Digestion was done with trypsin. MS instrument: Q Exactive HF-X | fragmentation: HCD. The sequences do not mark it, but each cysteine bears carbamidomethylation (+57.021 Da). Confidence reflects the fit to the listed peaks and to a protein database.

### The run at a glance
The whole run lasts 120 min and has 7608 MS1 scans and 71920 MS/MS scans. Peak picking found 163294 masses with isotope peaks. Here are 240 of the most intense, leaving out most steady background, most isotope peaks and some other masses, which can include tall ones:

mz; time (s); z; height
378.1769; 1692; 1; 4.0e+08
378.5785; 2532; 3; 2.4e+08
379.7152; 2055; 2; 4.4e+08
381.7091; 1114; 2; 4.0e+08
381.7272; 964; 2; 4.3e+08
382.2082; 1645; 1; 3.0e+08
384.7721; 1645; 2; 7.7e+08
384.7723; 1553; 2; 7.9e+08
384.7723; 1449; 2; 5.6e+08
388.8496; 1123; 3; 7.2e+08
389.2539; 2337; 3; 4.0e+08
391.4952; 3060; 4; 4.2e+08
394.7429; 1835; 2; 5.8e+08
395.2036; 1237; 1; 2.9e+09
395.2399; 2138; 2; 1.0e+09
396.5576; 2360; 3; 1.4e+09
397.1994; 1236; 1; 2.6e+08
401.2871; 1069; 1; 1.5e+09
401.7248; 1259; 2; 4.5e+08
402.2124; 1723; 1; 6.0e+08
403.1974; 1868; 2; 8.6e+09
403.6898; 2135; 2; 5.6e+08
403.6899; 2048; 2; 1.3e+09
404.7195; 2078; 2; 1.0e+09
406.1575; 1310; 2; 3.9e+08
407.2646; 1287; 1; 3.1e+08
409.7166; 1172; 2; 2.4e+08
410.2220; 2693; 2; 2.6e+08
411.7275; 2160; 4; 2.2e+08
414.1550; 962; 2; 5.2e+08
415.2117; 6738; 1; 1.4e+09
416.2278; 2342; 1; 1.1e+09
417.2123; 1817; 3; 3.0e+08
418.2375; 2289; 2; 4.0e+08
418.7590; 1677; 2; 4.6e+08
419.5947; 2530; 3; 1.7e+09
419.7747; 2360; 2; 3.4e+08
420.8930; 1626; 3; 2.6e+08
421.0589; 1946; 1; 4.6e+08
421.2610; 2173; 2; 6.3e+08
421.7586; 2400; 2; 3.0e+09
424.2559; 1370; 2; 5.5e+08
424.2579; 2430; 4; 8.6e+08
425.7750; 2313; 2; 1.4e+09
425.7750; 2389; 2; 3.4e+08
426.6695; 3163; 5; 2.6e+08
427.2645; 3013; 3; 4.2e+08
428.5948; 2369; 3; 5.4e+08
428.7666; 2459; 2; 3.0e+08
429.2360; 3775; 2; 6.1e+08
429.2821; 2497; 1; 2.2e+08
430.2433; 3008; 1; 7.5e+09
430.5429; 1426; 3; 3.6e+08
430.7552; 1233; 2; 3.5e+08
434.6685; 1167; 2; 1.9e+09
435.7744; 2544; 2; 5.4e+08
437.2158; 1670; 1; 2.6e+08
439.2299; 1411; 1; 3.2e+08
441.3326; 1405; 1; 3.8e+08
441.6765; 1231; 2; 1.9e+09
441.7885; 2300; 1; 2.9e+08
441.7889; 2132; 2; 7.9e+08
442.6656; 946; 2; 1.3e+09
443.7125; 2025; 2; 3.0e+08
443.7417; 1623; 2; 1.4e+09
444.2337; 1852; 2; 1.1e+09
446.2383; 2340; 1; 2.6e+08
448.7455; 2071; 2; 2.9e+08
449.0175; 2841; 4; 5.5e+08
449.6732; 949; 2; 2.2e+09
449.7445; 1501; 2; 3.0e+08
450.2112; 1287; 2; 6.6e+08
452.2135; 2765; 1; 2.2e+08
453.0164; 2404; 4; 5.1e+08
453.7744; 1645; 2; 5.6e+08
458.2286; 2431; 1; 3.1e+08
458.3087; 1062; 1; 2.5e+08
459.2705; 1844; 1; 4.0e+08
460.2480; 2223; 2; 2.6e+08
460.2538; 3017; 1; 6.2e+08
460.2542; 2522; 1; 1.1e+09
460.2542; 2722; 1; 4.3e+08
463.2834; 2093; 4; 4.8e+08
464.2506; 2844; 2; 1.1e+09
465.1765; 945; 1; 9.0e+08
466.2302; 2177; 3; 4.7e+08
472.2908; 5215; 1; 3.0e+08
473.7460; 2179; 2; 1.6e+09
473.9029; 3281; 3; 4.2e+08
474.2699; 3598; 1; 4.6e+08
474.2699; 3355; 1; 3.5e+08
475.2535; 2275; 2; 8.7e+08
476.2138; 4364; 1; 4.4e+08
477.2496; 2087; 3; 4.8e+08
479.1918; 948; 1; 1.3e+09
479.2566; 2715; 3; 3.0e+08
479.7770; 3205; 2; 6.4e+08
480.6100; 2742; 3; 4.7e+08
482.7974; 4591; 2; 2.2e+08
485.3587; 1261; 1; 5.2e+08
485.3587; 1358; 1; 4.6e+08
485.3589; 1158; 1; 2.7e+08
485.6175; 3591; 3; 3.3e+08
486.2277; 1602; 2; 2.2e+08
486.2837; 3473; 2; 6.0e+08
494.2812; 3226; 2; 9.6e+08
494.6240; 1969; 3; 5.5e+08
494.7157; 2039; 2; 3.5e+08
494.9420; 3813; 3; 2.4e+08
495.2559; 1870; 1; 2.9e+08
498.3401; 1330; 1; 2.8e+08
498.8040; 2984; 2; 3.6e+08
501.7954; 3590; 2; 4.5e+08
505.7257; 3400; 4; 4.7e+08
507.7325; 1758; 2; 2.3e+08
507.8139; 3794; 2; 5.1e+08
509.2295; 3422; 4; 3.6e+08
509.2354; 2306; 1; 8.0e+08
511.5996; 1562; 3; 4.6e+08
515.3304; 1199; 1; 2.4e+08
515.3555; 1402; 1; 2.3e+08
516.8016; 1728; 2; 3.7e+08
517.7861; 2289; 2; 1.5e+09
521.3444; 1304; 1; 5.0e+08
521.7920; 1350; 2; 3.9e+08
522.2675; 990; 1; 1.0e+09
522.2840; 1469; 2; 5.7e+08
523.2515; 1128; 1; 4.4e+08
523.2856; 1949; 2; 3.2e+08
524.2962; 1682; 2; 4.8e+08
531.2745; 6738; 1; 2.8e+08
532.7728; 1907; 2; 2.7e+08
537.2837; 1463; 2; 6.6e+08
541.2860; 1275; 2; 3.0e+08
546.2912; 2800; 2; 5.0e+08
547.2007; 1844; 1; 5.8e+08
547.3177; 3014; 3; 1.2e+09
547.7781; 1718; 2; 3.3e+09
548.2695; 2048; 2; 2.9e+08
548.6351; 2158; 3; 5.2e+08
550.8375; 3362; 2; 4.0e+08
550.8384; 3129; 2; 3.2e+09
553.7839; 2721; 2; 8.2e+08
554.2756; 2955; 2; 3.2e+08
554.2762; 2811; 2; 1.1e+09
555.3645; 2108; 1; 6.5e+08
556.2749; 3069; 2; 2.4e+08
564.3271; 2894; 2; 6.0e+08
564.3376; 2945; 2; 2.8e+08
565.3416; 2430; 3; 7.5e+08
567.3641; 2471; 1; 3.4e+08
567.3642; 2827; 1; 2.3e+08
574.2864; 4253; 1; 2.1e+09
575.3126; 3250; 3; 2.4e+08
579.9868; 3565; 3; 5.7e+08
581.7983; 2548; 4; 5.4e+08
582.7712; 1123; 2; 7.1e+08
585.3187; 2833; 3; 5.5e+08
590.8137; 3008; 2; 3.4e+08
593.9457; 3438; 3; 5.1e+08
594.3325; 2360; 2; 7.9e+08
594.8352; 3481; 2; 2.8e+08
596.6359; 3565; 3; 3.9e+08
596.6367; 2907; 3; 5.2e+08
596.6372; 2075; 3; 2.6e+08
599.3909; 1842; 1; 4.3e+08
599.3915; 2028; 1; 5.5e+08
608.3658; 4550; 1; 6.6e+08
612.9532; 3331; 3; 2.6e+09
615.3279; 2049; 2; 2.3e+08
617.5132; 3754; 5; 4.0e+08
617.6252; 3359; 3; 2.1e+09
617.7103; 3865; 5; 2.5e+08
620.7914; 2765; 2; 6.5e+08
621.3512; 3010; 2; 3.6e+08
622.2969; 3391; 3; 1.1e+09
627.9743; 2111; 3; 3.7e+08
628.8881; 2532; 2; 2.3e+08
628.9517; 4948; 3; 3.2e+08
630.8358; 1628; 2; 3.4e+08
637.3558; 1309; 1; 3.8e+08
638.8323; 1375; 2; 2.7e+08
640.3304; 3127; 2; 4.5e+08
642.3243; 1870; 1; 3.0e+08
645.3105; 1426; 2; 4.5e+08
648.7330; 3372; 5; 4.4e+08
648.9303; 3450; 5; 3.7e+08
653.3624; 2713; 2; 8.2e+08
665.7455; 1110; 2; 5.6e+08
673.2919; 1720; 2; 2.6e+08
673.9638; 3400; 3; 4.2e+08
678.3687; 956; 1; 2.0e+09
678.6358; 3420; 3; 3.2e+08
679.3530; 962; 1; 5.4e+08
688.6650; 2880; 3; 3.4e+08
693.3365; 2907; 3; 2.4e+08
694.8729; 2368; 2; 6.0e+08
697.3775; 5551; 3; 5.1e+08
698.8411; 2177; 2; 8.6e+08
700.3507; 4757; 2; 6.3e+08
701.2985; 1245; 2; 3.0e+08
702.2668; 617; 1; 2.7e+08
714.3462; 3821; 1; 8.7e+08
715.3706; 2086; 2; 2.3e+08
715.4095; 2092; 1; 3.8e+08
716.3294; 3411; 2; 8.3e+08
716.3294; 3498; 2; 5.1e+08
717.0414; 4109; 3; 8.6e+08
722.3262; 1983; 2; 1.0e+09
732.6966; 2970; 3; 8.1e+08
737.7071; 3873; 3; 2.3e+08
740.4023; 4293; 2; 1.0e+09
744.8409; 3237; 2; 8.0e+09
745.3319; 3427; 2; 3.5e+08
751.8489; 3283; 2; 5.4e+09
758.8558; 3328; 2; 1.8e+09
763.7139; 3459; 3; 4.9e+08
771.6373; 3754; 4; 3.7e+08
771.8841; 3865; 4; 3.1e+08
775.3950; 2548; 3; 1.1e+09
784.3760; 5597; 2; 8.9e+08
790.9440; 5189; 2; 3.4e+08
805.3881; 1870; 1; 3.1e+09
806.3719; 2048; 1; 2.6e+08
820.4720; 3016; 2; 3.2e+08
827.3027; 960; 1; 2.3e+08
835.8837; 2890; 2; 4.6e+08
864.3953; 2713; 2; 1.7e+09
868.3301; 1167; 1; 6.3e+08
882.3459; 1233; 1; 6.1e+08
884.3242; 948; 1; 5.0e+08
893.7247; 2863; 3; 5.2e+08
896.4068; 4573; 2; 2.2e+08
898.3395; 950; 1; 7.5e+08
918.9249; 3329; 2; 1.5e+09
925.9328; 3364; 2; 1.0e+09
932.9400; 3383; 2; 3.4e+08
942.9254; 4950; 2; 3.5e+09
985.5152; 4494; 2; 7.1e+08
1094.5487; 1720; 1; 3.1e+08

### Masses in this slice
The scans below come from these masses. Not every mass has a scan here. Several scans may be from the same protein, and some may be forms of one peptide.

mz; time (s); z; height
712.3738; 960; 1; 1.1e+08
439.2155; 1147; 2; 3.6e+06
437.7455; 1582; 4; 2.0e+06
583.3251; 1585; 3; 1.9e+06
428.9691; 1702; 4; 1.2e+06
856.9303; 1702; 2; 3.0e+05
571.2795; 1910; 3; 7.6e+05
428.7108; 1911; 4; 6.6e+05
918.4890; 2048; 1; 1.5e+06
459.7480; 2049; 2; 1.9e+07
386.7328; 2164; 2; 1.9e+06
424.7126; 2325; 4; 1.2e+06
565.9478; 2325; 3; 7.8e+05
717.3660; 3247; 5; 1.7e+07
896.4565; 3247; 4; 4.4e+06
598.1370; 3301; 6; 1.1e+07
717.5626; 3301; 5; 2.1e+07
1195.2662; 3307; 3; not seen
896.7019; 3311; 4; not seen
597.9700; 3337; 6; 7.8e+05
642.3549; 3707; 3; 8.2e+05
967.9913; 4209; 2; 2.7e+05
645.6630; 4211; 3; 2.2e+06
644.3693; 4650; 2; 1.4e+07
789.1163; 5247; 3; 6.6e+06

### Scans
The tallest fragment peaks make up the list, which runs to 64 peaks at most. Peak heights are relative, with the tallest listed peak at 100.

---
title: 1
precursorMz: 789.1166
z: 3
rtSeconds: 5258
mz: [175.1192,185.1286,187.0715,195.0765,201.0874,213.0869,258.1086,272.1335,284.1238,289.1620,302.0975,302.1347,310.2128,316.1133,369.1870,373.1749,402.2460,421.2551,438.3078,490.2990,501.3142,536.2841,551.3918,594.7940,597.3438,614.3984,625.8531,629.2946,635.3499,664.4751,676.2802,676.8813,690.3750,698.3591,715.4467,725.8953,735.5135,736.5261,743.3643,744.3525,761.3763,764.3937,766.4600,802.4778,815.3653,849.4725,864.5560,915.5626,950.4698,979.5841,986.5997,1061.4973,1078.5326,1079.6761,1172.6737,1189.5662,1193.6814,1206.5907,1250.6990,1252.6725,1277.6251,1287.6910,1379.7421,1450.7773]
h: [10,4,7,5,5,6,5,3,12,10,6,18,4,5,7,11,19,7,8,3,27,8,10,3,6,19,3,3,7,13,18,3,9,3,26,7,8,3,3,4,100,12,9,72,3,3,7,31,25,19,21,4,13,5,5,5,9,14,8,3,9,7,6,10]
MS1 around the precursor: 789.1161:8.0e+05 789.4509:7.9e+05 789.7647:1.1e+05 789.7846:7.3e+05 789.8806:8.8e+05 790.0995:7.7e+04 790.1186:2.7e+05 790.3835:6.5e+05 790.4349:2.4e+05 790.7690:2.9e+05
Likeliest peptide: AANALDIPRATATLAIQR[Methyl]LESR (confidence 40%)
Fragment matches:
1379.74 b14
690.38 b14^2
1450.78 b15
725.90 b15^2
373.17 y3-18

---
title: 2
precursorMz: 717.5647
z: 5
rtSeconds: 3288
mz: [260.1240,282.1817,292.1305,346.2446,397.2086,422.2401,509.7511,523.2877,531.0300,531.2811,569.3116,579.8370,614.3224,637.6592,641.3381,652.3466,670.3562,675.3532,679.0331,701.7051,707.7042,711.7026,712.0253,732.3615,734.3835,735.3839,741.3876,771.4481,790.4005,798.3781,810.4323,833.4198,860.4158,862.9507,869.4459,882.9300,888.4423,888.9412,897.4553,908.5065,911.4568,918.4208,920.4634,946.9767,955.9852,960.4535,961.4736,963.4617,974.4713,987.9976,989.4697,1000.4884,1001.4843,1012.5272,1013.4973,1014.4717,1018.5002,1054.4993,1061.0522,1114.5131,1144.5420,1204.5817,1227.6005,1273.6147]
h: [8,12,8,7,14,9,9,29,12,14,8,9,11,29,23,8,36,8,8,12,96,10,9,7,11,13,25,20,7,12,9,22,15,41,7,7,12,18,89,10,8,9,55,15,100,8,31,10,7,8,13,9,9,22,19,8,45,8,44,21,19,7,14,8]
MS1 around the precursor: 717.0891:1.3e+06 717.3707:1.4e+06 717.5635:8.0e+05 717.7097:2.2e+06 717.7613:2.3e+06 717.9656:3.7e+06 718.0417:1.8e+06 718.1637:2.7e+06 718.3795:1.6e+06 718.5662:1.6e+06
Likeliest peptide: TPPAGVFYQGWSATPIAN[Deamidated]GSLGHDIHHPRGDAKK (confidence 95%)
Fragment matches:
346.24 y3
771.45 y7
908.51 y8
734.38 y13^2
862.95 y16^2
920.46 y17^2
955.99 y18^2
637.66 y18^3
1012.53 y19^2
675.35 y19^3
1061.05 y20^2
707.70 y20^3
741.39 y21^3
523.29 b6
670.36 b7
833.42 b8
961.47 b9
1018.50 b10
1204.58 b11
911.46 y17-18^2
946.98 y18-18^2
652.35 b7-18
1000.49 b10-18
260.12 internal SAT
282.18 internal PIA
292.13 internal YQ
397.21 internal PIAN[Deamidated]
422.24 internal PPAGV
569.31 internal PPAGVF
1001.48 b10-18 isotope

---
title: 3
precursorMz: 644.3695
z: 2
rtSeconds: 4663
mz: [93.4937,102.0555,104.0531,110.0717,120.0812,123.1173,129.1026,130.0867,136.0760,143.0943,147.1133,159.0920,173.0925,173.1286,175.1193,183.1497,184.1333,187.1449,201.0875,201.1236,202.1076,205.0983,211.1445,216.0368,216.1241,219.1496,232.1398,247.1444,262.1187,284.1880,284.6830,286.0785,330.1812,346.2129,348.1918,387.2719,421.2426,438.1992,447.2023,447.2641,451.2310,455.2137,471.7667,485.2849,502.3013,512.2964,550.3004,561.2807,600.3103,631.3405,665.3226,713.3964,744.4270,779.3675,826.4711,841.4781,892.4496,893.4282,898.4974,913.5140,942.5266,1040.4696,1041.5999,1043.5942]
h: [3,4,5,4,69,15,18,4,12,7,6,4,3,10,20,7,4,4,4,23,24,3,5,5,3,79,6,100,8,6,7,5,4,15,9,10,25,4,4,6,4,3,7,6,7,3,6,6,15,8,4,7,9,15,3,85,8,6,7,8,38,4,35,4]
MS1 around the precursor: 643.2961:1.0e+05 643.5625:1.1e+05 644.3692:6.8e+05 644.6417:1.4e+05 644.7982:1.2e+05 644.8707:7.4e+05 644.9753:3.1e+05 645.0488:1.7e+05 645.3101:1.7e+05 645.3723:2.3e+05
Likeliest peptide: VFVTPLEDVIR (confidence 99%)
Fragment matches:
175.12 y1
387.27 y3
502.30 y4
631.34 y5
744.43 y6
841.48 y7
421.24 y7^2
942.53 y8
471.77 y8^2
1041.60 y9
247.14 b2
346.21 b3
447.26 b4
512.30 y9-18^2
219.15 a2
173.13 internal VT-28
183.15 internal PL-28
201.12 internal VT
211.14 internal PL
330.18 internal FVT-18
348.19 internal FVT
455.21 internal PLED
102.06 imm(E)
120.08 imm(F)
Probably mixed in: RGM[Oxidation]SIMNSFINDVFER/3 at m/z 644.64, with y3 451.23, y4 550.30, b5 561.28, y5 665.32, y6 779.37, y7 892.45, b9 1040.47

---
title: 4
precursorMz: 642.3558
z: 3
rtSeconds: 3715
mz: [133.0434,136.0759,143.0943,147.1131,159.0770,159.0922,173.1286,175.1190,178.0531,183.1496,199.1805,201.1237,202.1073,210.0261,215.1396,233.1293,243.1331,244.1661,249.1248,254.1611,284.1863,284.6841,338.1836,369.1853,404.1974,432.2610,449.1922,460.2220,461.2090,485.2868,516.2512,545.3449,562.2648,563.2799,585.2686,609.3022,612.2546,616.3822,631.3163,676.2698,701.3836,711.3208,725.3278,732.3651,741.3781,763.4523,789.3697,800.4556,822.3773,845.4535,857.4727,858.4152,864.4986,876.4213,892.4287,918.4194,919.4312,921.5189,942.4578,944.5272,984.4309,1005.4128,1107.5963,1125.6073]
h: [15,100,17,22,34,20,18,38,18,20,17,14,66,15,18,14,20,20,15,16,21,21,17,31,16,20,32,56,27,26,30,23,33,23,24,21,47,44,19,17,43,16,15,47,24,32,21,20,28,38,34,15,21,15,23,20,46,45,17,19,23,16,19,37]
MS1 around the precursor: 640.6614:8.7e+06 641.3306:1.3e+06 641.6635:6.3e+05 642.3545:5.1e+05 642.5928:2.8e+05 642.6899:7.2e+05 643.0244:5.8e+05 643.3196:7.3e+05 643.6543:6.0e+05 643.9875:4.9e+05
Likeliest peptide: K[Methyl]GDSVSLVGFGTFAIKER (confidence 99%)
Fragment matches:
175.12 y1
432.26 y3
545.34 y4
616.38 y5
763.45 y6
864.50 y7
921.52 y8
1125.61 y10
701.38 b7
800.46 b8
857.47 b9
1107.60 y10-18

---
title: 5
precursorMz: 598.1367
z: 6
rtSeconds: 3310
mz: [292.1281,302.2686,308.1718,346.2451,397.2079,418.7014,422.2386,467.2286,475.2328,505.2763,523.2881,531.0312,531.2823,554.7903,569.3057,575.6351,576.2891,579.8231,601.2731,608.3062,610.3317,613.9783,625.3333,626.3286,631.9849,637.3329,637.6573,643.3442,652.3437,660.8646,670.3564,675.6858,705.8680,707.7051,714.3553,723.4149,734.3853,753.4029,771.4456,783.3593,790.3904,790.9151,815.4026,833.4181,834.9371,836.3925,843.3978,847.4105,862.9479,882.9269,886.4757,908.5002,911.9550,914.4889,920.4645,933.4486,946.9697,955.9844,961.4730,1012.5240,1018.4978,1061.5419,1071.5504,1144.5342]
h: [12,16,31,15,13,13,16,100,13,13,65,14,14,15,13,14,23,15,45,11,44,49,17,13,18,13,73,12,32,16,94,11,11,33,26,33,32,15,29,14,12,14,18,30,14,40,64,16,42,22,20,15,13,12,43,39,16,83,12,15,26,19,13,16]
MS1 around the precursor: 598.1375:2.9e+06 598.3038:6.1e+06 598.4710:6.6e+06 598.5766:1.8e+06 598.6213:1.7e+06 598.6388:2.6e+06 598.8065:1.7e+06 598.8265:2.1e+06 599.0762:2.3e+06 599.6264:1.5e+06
The same neutral mass as scan 2, in a different charge state and at about the same time. Shared peaks include that scan's y8, y13^2, y16^2, y17^2, y18^2, y18^3, y19^2 and y20^3.
Likeliest peptide: TPPAGVFYQGWSATPIAN[Deamidated]GSLGHDIHHPRGDAKK (confidence 98%)
Fragment matches:
346.25 y3
771.45 y7
908.50 y8
579.82 y10^2
637.33 y11^2
705.87 y12^2
734.39 y13^2
790.92 y14^2
862.95 y16^2
575.64 y16^3
920.46 y17^2
613.98 y17^3
955.98 y18^2
637.66 y18^3
1012.52 y19^2
707.71 y20^3
523.29 b6
670.36 b7
833.42 b8
961.47 b9
1018.50 b10
911.96 y17-17^2
946.97 y18-18^2
505.28 b6-18
652.34 b7-18
815.40 b8-18
292.13 internal YQ
308.17 internal LGH
397.21 internal PIAN[Deamidated]
422.24 internal PPAGV
467.23 internal GVFY
569.31 internal PPAGVF

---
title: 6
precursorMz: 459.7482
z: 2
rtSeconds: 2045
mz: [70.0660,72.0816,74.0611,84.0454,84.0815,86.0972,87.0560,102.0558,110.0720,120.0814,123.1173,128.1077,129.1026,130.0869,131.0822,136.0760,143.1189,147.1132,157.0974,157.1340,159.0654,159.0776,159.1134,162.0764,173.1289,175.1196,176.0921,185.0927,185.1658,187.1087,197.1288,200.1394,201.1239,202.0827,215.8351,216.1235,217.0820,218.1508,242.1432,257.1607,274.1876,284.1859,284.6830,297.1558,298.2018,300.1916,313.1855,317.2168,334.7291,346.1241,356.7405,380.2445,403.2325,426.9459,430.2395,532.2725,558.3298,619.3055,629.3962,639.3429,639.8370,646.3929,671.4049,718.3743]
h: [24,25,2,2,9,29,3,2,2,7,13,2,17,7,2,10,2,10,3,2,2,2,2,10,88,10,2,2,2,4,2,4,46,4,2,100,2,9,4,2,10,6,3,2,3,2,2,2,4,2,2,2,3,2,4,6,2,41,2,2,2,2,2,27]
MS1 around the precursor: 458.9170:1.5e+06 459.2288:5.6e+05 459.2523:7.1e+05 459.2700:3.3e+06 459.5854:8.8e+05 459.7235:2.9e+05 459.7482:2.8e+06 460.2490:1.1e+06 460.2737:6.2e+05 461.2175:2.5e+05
Likeliest peptide: SLVSEEVR (confidence 99%)
Fragment matches:
175.12 y1
274.19 y2
403.23 y3
532.27 y4
619.31 y5
718.37 y6
201.12 b2
300.19 b3
257.16 y2-17
173.13 a2
159.11 internal VS-28
187.11 internal VS
217.08 internal SE
346.12 internal SEE
72.08 imm(V)
84.05 imm(E-18)
86.10 imm(L/I)
102.06 imm(E)

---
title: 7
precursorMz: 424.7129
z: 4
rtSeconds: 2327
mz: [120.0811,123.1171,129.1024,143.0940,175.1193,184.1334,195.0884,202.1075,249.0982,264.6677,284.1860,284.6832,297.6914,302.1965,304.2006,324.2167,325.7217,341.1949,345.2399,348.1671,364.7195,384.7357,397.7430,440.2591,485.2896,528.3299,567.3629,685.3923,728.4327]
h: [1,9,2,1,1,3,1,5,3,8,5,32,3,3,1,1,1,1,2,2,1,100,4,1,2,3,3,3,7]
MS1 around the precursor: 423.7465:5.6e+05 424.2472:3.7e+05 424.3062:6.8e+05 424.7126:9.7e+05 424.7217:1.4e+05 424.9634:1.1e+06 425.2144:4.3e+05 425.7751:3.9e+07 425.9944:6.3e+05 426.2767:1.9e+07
Likeliest peptide: [Gln->pyro-Glu]-QHVPVHVSEEMVGHK (confidence 90%)
Fragment matches:
341.19 y3
440.26 y4
249.10 b2
348.17 b3
129.10 y1-18

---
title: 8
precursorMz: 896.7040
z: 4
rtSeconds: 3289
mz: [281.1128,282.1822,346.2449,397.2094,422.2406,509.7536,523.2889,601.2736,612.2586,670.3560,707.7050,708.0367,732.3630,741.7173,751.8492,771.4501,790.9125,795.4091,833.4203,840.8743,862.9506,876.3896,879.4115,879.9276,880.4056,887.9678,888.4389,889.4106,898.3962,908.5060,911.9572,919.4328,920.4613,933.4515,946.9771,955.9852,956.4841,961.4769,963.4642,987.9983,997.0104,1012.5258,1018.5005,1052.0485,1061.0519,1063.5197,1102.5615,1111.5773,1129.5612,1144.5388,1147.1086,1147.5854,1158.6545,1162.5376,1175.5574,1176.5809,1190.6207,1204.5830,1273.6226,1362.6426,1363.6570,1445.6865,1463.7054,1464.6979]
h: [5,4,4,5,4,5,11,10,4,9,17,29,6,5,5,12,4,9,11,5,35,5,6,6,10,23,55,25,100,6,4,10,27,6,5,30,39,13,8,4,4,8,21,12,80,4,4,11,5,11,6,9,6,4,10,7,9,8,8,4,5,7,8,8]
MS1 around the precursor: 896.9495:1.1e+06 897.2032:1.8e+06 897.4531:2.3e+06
Same neutral mass as scan 2, in a different charge state and at about the same time. Recurring here: that scan's y7, y8, y16^2, y17^2, y18^2, y19^2, y20^2 and y20^3.
Likeliest peptide: TPPAGVFYQGWSATPIAN[Deamidated]GSLGHDIHHPRGDAKK (confidence 98%)
Fragment matches:
346.24 y3
771.45 y7
908.51 y8
1158.65 y10
862.95 y16^2
920.46 y17^2
955.99 y18^2
1012.53 y19^2
1061.05 y20^2
707.71 y20^3
1111.58 y21^2
1190.62 y23^2
523.29 b6
670.36 b7
833.42 b8
961.48 b9
1018.50 b10
1204.58 b11
1362.64 b13
1463.71 b14
911.96 y17-17^2
946.98 y18-18^2
1052.05 y20-18^2
1102.56 y21-18^2
1445.69 b14-18
1176.58 a11
282.18 internal PIA
397.21 internal PIAN[Deamidated]
422.24 internal PPAGV
708.04 y20^3 isotope
956.48 y18^2 isotope
1363.66 b13 isotope
1464.70 b14 isotope

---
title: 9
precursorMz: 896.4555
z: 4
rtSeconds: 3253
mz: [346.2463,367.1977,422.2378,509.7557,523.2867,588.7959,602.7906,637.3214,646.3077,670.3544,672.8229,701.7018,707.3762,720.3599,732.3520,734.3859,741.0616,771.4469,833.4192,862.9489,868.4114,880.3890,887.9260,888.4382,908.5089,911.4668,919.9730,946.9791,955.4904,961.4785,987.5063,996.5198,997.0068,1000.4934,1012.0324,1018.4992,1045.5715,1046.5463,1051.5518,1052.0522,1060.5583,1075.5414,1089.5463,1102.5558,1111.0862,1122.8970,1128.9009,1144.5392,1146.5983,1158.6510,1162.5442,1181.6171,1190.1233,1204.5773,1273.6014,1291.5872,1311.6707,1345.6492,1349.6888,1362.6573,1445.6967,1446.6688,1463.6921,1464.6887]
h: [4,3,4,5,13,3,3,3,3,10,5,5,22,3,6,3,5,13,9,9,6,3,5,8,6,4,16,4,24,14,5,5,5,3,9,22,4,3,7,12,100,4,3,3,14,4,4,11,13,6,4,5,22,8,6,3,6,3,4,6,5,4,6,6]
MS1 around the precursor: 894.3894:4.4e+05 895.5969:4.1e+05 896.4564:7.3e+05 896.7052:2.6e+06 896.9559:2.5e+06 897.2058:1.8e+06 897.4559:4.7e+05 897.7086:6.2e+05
Relative to scan 5, the neutral mass is about 0.98 Da lighter. Recurring here: scan 5's b8, b9, b10, y3, y7, y8, y13^2 and y16^2. Shifted by that mass, divided by the ion's charge: that scan's y17^2 to 919.97, y18^2 to 955.49, y18^3 to 637.32, y19^2 to 1012.03, y20^3 to 707.38.
Likeliest peptide: TPPAGVFYQGWSATPIANGSLGHDIHHPRGDAKK (confidence 90%) or PTPAGVFYQGWSATPIANGSLGHDIHHPRGDAKK (confidence 5%)
These differ by one swap of neighbours.
Fragment matches for the first candidate:
346.25 y3
771.45 y7
908.51 y8
1045.57 y9
1158.65 y10
734.39 y13^2
862.95 y16^2
919.97 y17^2
955.49 y18^2
637.32 y18^3
1012.03 y19^2
1060.56 y20^2
707.38 y20^3
1111.09 y21^2
741.06 y21^3
1146.60 y22^2
1190.12 y23^2
1311.67 y25^2
1128.90 y32^3
367.20 b4
523.29 b6
670.35 b7
833.42 b8
961.48 b9
1018.50 b10
1204.58 b11
1362.66 b13
1463.69 b14
911.47 y17-17^2
946.98 y18-17^2
1051.55 y20-18^2
1052.05 y20-17^2
1102.56 y21-17^2
1181.62 y23-17^2
1000.49 b10-18
1273.60 b12-18
1445.70 b14-18
1446.67 b14-17
422.24 internal PPAGV
1464.69 b14 isotope

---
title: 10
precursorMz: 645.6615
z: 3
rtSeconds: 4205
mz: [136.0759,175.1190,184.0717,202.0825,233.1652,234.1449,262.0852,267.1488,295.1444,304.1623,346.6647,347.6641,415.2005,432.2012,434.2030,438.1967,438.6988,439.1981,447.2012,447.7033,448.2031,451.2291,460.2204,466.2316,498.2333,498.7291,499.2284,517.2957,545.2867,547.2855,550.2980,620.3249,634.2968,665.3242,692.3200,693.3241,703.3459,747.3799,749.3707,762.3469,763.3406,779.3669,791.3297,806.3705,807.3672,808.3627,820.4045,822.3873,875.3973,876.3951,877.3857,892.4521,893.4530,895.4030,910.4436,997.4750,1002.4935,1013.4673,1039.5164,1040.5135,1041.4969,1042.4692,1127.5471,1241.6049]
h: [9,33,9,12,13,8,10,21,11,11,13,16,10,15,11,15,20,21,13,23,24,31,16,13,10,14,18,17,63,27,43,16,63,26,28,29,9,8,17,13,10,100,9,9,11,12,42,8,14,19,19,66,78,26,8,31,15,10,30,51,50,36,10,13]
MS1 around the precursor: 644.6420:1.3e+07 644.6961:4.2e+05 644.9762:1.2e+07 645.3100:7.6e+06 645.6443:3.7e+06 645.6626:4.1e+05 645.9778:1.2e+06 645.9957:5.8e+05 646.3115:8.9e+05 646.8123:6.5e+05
Likeliest peptide: MNKSELIDAIAESADISK (confidence 90%)
Fragment matches:
234.14 y2
267.15 y5^2
620.32 y6
749.37 y7
820.40 y8
703.35 b6
466.23 b8^2
1002.49 b9
Probably mixed in: RGMSIM[Oxidation]NSFINDVFER/3 at m/z 644.64, with y1 175.12, y2 304.16, b4 432.20, y3 451.23, b5 545.29, y4 550.30, y5 665.32, b6 692.32, y6 779.37, b7 806.37, y7 892.45, y8 1039.52

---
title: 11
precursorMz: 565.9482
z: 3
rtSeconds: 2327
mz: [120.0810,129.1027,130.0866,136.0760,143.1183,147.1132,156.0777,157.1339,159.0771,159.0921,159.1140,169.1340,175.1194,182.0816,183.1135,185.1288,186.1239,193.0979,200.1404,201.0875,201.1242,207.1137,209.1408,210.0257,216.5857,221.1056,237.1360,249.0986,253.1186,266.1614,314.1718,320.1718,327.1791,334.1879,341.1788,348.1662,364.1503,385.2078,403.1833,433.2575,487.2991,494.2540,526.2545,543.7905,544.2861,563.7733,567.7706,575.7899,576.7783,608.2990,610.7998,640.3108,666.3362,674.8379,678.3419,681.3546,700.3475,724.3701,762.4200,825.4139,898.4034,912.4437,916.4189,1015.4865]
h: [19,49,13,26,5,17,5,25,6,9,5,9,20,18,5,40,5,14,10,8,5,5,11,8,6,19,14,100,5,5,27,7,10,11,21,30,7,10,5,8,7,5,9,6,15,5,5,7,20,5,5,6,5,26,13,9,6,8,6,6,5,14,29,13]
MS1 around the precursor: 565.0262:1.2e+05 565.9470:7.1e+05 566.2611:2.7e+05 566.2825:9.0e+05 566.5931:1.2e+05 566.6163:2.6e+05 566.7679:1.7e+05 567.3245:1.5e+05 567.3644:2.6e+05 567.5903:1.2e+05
Likeliest peptide: [Gln->pyro-Glu]-QHVPVHVSEEMVGHK (confidence 99%)
Fragment matches:
147.11 y1
700.35 y6
916.42 y8
1015.49 y9
576.78 y10^2
674.84 y12^2
724.37 y13^2
249.10 b2
348.17 b3
544.29 b5
681.35 b6
341.18 b6^2
129.10 y1-18
130.09 y1-17
266.16 y2-18
898.40 y8-18
567.77 y10-18^2
221.11 a2
320.17 a3
209.14 internal HV-28
237.14 internal HV
334.19 internal HVP
433.26 internal HVPV

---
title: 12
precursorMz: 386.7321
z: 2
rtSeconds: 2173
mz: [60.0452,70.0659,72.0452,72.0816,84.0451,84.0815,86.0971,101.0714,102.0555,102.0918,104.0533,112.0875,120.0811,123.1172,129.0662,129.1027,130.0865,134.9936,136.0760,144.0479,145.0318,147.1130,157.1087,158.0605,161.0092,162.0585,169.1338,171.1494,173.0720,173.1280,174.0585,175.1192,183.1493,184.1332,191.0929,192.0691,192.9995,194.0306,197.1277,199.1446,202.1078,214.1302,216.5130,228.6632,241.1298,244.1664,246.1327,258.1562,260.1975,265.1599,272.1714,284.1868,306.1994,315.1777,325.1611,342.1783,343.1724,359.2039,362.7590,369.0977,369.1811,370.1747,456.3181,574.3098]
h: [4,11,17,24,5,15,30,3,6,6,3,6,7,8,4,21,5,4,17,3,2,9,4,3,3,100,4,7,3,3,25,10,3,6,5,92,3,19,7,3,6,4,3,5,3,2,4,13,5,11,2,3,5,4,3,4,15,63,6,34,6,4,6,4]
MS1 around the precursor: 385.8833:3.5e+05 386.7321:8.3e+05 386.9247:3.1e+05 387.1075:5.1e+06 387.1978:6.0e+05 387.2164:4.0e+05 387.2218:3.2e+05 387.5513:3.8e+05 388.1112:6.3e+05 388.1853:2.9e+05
Likeliest peptide: AGDLGIVK (confidence 75%)
Fragment matches:
147.11 y1
129.07 b2
129.10 y1-18
130.09 y1-17
101.07 a2
72.08 imm(V)
84.08 imm(K-17)
86.10 imm(L/I)

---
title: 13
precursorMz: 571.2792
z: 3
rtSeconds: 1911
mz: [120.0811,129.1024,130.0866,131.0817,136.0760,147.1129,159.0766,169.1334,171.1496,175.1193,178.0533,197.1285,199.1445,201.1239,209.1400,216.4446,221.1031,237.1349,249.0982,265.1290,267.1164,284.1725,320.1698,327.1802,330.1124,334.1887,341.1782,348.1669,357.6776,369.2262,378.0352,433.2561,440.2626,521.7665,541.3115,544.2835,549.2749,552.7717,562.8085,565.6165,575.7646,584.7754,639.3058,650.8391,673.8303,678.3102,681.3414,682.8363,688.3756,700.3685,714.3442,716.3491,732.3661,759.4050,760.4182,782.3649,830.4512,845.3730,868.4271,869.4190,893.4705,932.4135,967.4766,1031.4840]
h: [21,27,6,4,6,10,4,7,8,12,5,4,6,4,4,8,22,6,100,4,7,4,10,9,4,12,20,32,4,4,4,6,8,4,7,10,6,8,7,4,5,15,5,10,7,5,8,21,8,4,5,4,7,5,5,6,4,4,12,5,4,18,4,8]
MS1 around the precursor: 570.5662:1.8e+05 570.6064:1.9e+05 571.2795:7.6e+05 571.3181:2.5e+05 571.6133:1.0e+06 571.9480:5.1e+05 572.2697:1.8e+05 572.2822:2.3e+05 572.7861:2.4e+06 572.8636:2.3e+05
Compared with scan 11, this peptide measures about 15.99 Da heavier. The peaks in common include that scan's b2, b3, b5, b6, b6^2 and y1. Moved by the same mass, divided by the ion's charge: scan 11's y6 to 716.35, y8 to 932.41, y9 to 1031.48, y10^2 to 584.78, y12^2 to 682.84.
Likeliest peptide: [Gln->pyro-Glu]-QHVPVHVSEEM[Oxidation]VGHK (confidence 99%)
Fragment matches:
147.11 y1
284.17 y2
440.26 y4
716.35 y6
845.37 y7
932.41 y8
1031.48 y9
584.78 y10^2
682.84 y12^2
732.37 y13^2
249.10 b2
348.17 b3
544.28 b5
681.34 b6
341.18 b6^2
129.10 y1-18
130.09 y1-17
552.77 y10-64^2
575.76 y10-18^2
650.84 y12-64^2
673.83 y12-18^2
700.37 y13-64^2
221.10 a2
320.17 a3
169.13 internal VP-28
197.13 internal VP
209.14 internal HV-28
237.13 internal HV
334.19 internal HVP
433.26 internal HVPV

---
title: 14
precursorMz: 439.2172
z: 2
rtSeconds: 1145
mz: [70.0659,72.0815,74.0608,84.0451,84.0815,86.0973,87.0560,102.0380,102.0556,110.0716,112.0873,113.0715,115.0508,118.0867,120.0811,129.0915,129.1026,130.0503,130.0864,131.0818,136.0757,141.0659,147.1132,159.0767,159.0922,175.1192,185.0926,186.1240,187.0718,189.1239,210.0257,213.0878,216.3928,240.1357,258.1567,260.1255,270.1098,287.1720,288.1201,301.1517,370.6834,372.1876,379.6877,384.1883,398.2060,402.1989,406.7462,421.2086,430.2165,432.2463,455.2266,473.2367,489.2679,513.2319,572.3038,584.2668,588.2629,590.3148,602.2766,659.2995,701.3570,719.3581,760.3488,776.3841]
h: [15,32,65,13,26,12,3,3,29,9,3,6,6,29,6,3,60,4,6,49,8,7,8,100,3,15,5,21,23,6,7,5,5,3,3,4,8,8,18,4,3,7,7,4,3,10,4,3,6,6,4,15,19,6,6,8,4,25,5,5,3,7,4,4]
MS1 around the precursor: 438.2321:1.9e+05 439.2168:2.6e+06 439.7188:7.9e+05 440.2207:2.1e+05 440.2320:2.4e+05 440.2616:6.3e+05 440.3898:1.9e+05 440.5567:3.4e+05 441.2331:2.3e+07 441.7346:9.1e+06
Likeliest peptide: TGETGKDAV (confidence 99%)
Fragment matches:
118.09 y1
189.12 y2
432.25 y4
489.27 y5
590.31 y6
719.36 y7
776.38 y8
159.08 b2
288.12 b3
760.35 b8
572.30 y6-18
379.69 y8-18^2
141.07 b2-18
270.11 b3-18
74.06 a1
131.08 a2
260.13 a3
430.22 precursor-18^2
186.12 internal GK
187.07 internal GE
287.17 internal TGK
301.15 internal GKD
372.19 internal GKDA
402.20 internal TGKD
72.08 imm(V)
84.05 imm(E-18)
84.08 imm(K-17)
102.06 imm(E)

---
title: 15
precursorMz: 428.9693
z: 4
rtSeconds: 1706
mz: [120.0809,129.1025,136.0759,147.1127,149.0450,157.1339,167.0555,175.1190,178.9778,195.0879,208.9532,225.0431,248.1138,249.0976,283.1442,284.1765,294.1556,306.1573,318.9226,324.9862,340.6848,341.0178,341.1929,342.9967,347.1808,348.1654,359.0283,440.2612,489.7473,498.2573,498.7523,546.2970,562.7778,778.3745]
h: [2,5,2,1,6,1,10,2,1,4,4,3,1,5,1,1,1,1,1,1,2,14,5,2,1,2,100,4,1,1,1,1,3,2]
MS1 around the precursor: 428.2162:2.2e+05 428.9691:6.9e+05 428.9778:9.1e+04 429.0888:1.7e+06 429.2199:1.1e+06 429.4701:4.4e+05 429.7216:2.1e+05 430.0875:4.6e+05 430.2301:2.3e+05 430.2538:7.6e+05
Compared with scan 13, this peptide measures about 1.03 Da heavier. The peaks in common include scan 13's y1, y2 and y4.
Likeliest peptide: QHVPVHVSEEMVGHK (confidence 90%)
Fragment matches:
147.11 y1
284.18 y2
341.19 y3
440.26 y4
129.10 y1-18
248.11 b2-18
249.10 b2-17
347.18 b3-18
348.17 b3-17
340.68 b6-18^2
498.26 b9-18^2
498.75 b9-17^2
562.78 b10-18^2

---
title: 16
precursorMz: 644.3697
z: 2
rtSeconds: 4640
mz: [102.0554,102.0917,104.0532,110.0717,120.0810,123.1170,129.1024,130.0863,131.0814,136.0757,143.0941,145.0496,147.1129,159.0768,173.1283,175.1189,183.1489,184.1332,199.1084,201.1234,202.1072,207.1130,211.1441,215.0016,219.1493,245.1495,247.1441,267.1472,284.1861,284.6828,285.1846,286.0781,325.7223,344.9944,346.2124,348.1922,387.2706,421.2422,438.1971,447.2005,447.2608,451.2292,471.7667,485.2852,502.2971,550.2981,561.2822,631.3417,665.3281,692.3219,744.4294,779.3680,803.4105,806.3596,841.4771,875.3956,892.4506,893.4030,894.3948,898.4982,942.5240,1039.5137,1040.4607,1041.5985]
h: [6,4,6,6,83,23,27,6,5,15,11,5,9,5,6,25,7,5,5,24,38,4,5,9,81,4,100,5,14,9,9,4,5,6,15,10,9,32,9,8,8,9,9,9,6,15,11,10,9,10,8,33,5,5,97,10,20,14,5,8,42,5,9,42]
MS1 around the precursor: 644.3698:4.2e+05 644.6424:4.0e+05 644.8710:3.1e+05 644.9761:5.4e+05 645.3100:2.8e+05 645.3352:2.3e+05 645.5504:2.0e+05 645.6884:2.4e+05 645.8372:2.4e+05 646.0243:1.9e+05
Same precursor as scan 3 and at about the same time. Recurring here: scan 3's y4, y5, y6, y7, y7^2, y8, y8^2 and y9.
Likeliest peptide: VFVTPLEDVIR (confidence 99%)
Fragment matches:
175.12 y1
387.27 y3
502.30 y4
631.34 y5
744.43 y6
841.48 y7
421.24 y7^2
942.52 y8
471.77 y8^2
1041.60 y9
247.14 b2
346.21 b3
447.26 b4
219.15 a2
173.13 internal VT-28
183.15 internal PL-28
199.11 internal TP
201.12 internal VT
211.14 internal PL
348.19 internal FVT
102.06 imm(E)
120.08 imm(F)
Probably mixed in: RGM[Oxidation]SIMNSFINDVFER/3 at m/z 644.64, with y3 451.23, y4 550.30, b5 561.28, y5 665.33, b6 692.32, y6 779.37, b7 806.36, y7 892.45, y8 1039.51, b9 1040.46

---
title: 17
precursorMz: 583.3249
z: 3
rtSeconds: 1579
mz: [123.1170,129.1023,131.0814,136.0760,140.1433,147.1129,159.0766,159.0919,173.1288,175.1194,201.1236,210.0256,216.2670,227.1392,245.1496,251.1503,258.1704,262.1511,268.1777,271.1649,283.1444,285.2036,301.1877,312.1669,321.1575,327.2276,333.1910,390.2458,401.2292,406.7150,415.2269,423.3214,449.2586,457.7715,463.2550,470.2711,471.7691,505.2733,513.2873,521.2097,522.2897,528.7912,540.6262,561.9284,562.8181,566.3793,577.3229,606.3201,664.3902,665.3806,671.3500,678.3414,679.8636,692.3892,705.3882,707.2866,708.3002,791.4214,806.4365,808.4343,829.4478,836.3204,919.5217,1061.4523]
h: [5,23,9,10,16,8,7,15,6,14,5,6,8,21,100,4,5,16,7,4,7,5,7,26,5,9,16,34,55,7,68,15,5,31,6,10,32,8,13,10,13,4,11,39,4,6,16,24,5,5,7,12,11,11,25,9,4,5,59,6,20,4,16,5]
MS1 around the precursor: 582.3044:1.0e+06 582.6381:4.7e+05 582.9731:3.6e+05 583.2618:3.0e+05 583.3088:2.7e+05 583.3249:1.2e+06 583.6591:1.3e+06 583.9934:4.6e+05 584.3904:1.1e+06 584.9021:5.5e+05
Likeliest peptide: KRPFYHLTVSDSR[Methyl]K (confidence 70%) or KRPFYHLTVSD[Methyl]SRK (confidence 30%)
Positional isomers that this scan does not fully resolve.
Fragment matches for the first candidate:
147.11 y1
606.32 y5
705.39 y6
806.44 y7
919.52 y8
528.79 y9^2
540.63 y13^3
285.20 b2
692.39 b5
829.45 b6
415.23 b6^2
471.77 b7^2
522.29 b8^2
129.10 y1-18
268.18 b2-17
406.72 b6-17^2
463.26 b7-17^2
513.29 b8-18^2
562.82 b9-18^2
664.39 a5
577.32 precursor-18^3
401.23 internal RPF
136.08 imm(Y)

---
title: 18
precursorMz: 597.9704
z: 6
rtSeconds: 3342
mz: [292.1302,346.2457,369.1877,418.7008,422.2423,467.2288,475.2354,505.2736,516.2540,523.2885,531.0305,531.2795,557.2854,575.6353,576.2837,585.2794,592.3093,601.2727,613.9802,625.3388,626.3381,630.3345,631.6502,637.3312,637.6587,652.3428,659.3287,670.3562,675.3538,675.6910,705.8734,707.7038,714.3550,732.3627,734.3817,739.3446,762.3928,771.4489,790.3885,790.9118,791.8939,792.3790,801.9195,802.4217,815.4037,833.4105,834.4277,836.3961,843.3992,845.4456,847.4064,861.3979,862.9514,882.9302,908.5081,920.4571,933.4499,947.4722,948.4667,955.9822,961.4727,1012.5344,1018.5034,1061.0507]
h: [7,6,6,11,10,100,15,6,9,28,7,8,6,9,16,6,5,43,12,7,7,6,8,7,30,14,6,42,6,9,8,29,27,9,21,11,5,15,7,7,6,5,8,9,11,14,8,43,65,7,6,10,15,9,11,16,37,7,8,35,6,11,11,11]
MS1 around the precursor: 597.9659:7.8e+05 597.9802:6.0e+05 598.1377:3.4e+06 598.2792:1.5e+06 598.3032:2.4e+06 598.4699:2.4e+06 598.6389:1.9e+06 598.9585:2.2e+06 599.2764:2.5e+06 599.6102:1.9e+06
The same neutral mass as scan 9, in a different charge state. Shared peaks include that scan's b8, b9, b10, y3, y7, y8, y13^2 and y16^2.
Likeliest peptide: TPPAGVFYQGWSATPIANGSLGHDIHHPRGDAKK (confidence 90%)
Fragment matches:
346.25 y3
771.45 y7
908.51 y8
705.87 y12^2
734.38 y13^2
862.95 y16^2
575.64 y16^3
523.29 b6
670.36 b7
833.41 b8
961.47 b9
1018.50 b10
505.27 b6-18
652.34 b7-18
815.40 b8-18
422.24 internal PPAGV
467.23 internal GVFY
625.34 internal PRGDAK

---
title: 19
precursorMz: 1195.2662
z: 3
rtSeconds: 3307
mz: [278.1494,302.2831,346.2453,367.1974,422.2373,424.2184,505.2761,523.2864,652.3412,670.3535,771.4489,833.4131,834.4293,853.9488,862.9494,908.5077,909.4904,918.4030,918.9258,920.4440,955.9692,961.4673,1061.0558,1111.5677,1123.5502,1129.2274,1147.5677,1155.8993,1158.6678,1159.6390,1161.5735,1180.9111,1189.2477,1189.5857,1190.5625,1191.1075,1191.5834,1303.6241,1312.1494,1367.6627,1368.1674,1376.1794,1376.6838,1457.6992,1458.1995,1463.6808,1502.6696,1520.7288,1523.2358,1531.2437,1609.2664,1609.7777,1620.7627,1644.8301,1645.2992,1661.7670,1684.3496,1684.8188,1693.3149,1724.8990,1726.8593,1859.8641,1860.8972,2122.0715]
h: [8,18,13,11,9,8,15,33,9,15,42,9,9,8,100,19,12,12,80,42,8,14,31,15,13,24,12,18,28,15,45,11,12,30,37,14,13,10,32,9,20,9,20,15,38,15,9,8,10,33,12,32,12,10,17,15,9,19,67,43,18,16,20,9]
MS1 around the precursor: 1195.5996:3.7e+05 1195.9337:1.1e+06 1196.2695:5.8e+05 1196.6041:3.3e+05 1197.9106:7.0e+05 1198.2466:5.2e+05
Same neutral mass as scan 5, at another charge and at about the same time. Recurring here: scan 5's b7, b8, b9, y3, y7, y8, y16^2 and y18^2.
Likeliest peptide: TPPAGVFYQGWSATPIAN[Deamidated]GSLGHDIHHPRGDAKK (confidence 99%)
Fragment matches:
346.25 y3
771.45 y7
908.51 y8
1158.67 y10
834.43 y15^2
1724.90 y16
862.95 y16^2
955.97 y18^2
1061.06 y20^2
1111.57 y21^2
1312.15 y25^2
1376.18 y26^2
1457.70 y27^2
1531.24 y28^2
1644.83 y31^2
1693.31 y32^2
1129.23 y32^3
1161.57 y33^3
367.20 b4
424.22 b5
523.29 b6
670.35 b7
833.41 b8
961.47 b9
1463.68 b14
1859.86 b18
853.95 y16-18^2
1303.62 y25-17^2
1367.66 y26-17^2
1684.35 y32-18^2
1684.82 y32-17^2
278.15 b3-18
505.28 b6-18
652.34 b7-18
1726.86 b17-18
1147.57 b23-17^2
1189.25 precursor-18^3
1189.59 precursor-17^3
422.24 internal PPAGV
1368.17 y26-17^2 isotope
1376.68 y26^2 isotope
1458.20 y27^2 isotope

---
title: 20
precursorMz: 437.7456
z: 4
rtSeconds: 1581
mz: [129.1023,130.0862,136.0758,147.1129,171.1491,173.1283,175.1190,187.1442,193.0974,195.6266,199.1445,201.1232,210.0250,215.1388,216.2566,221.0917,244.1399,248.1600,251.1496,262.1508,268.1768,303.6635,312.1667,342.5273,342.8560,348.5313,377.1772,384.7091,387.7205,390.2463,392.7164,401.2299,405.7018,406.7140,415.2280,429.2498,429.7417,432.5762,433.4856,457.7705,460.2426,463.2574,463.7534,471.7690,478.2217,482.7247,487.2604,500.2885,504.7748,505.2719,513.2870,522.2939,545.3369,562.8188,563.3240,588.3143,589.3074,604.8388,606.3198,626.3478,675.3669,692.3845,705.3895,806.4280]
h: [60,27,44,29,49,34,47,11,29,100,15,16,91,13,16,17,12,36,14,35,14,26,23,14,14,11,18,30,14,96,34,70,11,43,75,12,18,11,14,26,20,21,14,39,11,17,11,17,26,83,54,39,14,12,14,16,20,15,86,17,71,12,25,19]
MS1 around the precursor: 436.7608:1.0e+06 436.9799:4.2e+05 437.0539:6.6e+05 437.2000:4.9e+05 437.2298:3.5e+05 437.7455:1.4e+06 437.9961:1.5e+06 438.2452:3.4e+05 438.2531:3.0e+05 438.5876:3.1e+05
Likeliest peptide: KRPFYHLTVSDSR[Methyl]K (confidence 60%) or KRPFYHLTVSD[Methyl]SRK (confidence 25%)
Positional isomers that this scan does not fully resolve.
Fragment matches for the first candidate:
147.11 y1
606.32 y5
303.66 y5^2
705.39 y6
806.43 y7
692.38 b5
415.23 b6^2
471.77 b7^2
522.29 b8^2
348.53 b8^3
129.10 y1-18
130.09 y1-17
588.31 y5-18
268.18 b2-17
675.37 b5-17
406.71 b6-17^2
463.26 b7-17^2
513.29 b8-18^2
562.82 b9-18^2
433.49 precursor-17^4
401.23 internal RPF
136.08 imm(Y)
563.32 b9-18^2 isotope

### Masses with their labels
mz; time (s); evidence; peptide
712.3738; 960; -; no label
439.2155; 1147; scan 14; TGETGKDAV
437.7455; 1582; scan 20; KRPFYHLTVSDSR[Methyl]K (site uncertain)
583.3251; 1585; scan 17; KRPFYHLTVSDSR[Methyl]K (site uncertain)
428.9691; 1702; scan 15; QHVPVHVSEEMVGHK
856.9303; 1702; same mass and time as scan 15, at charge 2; QHVPVHVSEEMVGHK
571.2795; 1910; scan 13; [Gln->pyro-Glu]-QHVPVHVSEEM[Oxidation]VGHK
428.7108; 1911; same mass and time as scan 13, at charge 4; [Gln->pyro-Glu]-QHVPVHVSEEM[Oxidation]VGHK
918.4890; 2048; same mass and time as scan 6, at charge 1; SLVSEEVR
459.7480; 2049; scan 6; SLVSEEVR
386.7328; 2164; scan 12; AGDLGIVK (uncertain)
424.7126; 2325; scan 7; [Gln->pyro-Glu]-QHVPVHVSEEMVGHK
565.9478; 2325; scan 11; [Gln->pyro-Glu]-QHVPVHVSEEMVGHK
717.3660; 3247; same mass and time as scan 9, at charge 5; TPPAGVFYQGWSATPIANGSLGHDIHHPRGDAKK
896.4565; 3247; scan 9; TPPAGVFYQGWSATPIANGSLGHDIHHPRGDAKK
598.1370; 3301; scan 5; TPPAGVFYQGWSATPIAN[Deamidated]GSLGHDIHHPRGDAKK
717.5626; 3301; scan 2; TPPAGVFYQGWSATPIAN[Deamidated]GSLGHDIHHPRGDAKK
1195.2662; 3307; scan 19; TPPAGVFYQGWSATPIAN[Deamidated]GSLGHDIHHPRGDAKK
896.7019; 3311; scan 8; TPPAGVFYQGWSATPIAN[Deamidated]GSLGHDIHHPRGDAKK
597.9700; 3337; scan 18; TPPAGVFYQGWSATPIANGSLGHDIHHPRGDAKK
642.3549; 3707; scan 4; K[Methyl]GDSVSLVGFGTFAIKER
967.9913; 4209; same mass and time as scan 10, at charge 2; MNKSELIDAIAESADISK
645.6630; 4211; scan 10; MNKSELIDAIAESADISK
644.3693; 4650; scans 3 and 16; VFVTPLEDVIR
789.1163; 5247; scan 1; AANALDIPRATATLAIQR[Methyl]LESR (only a guess)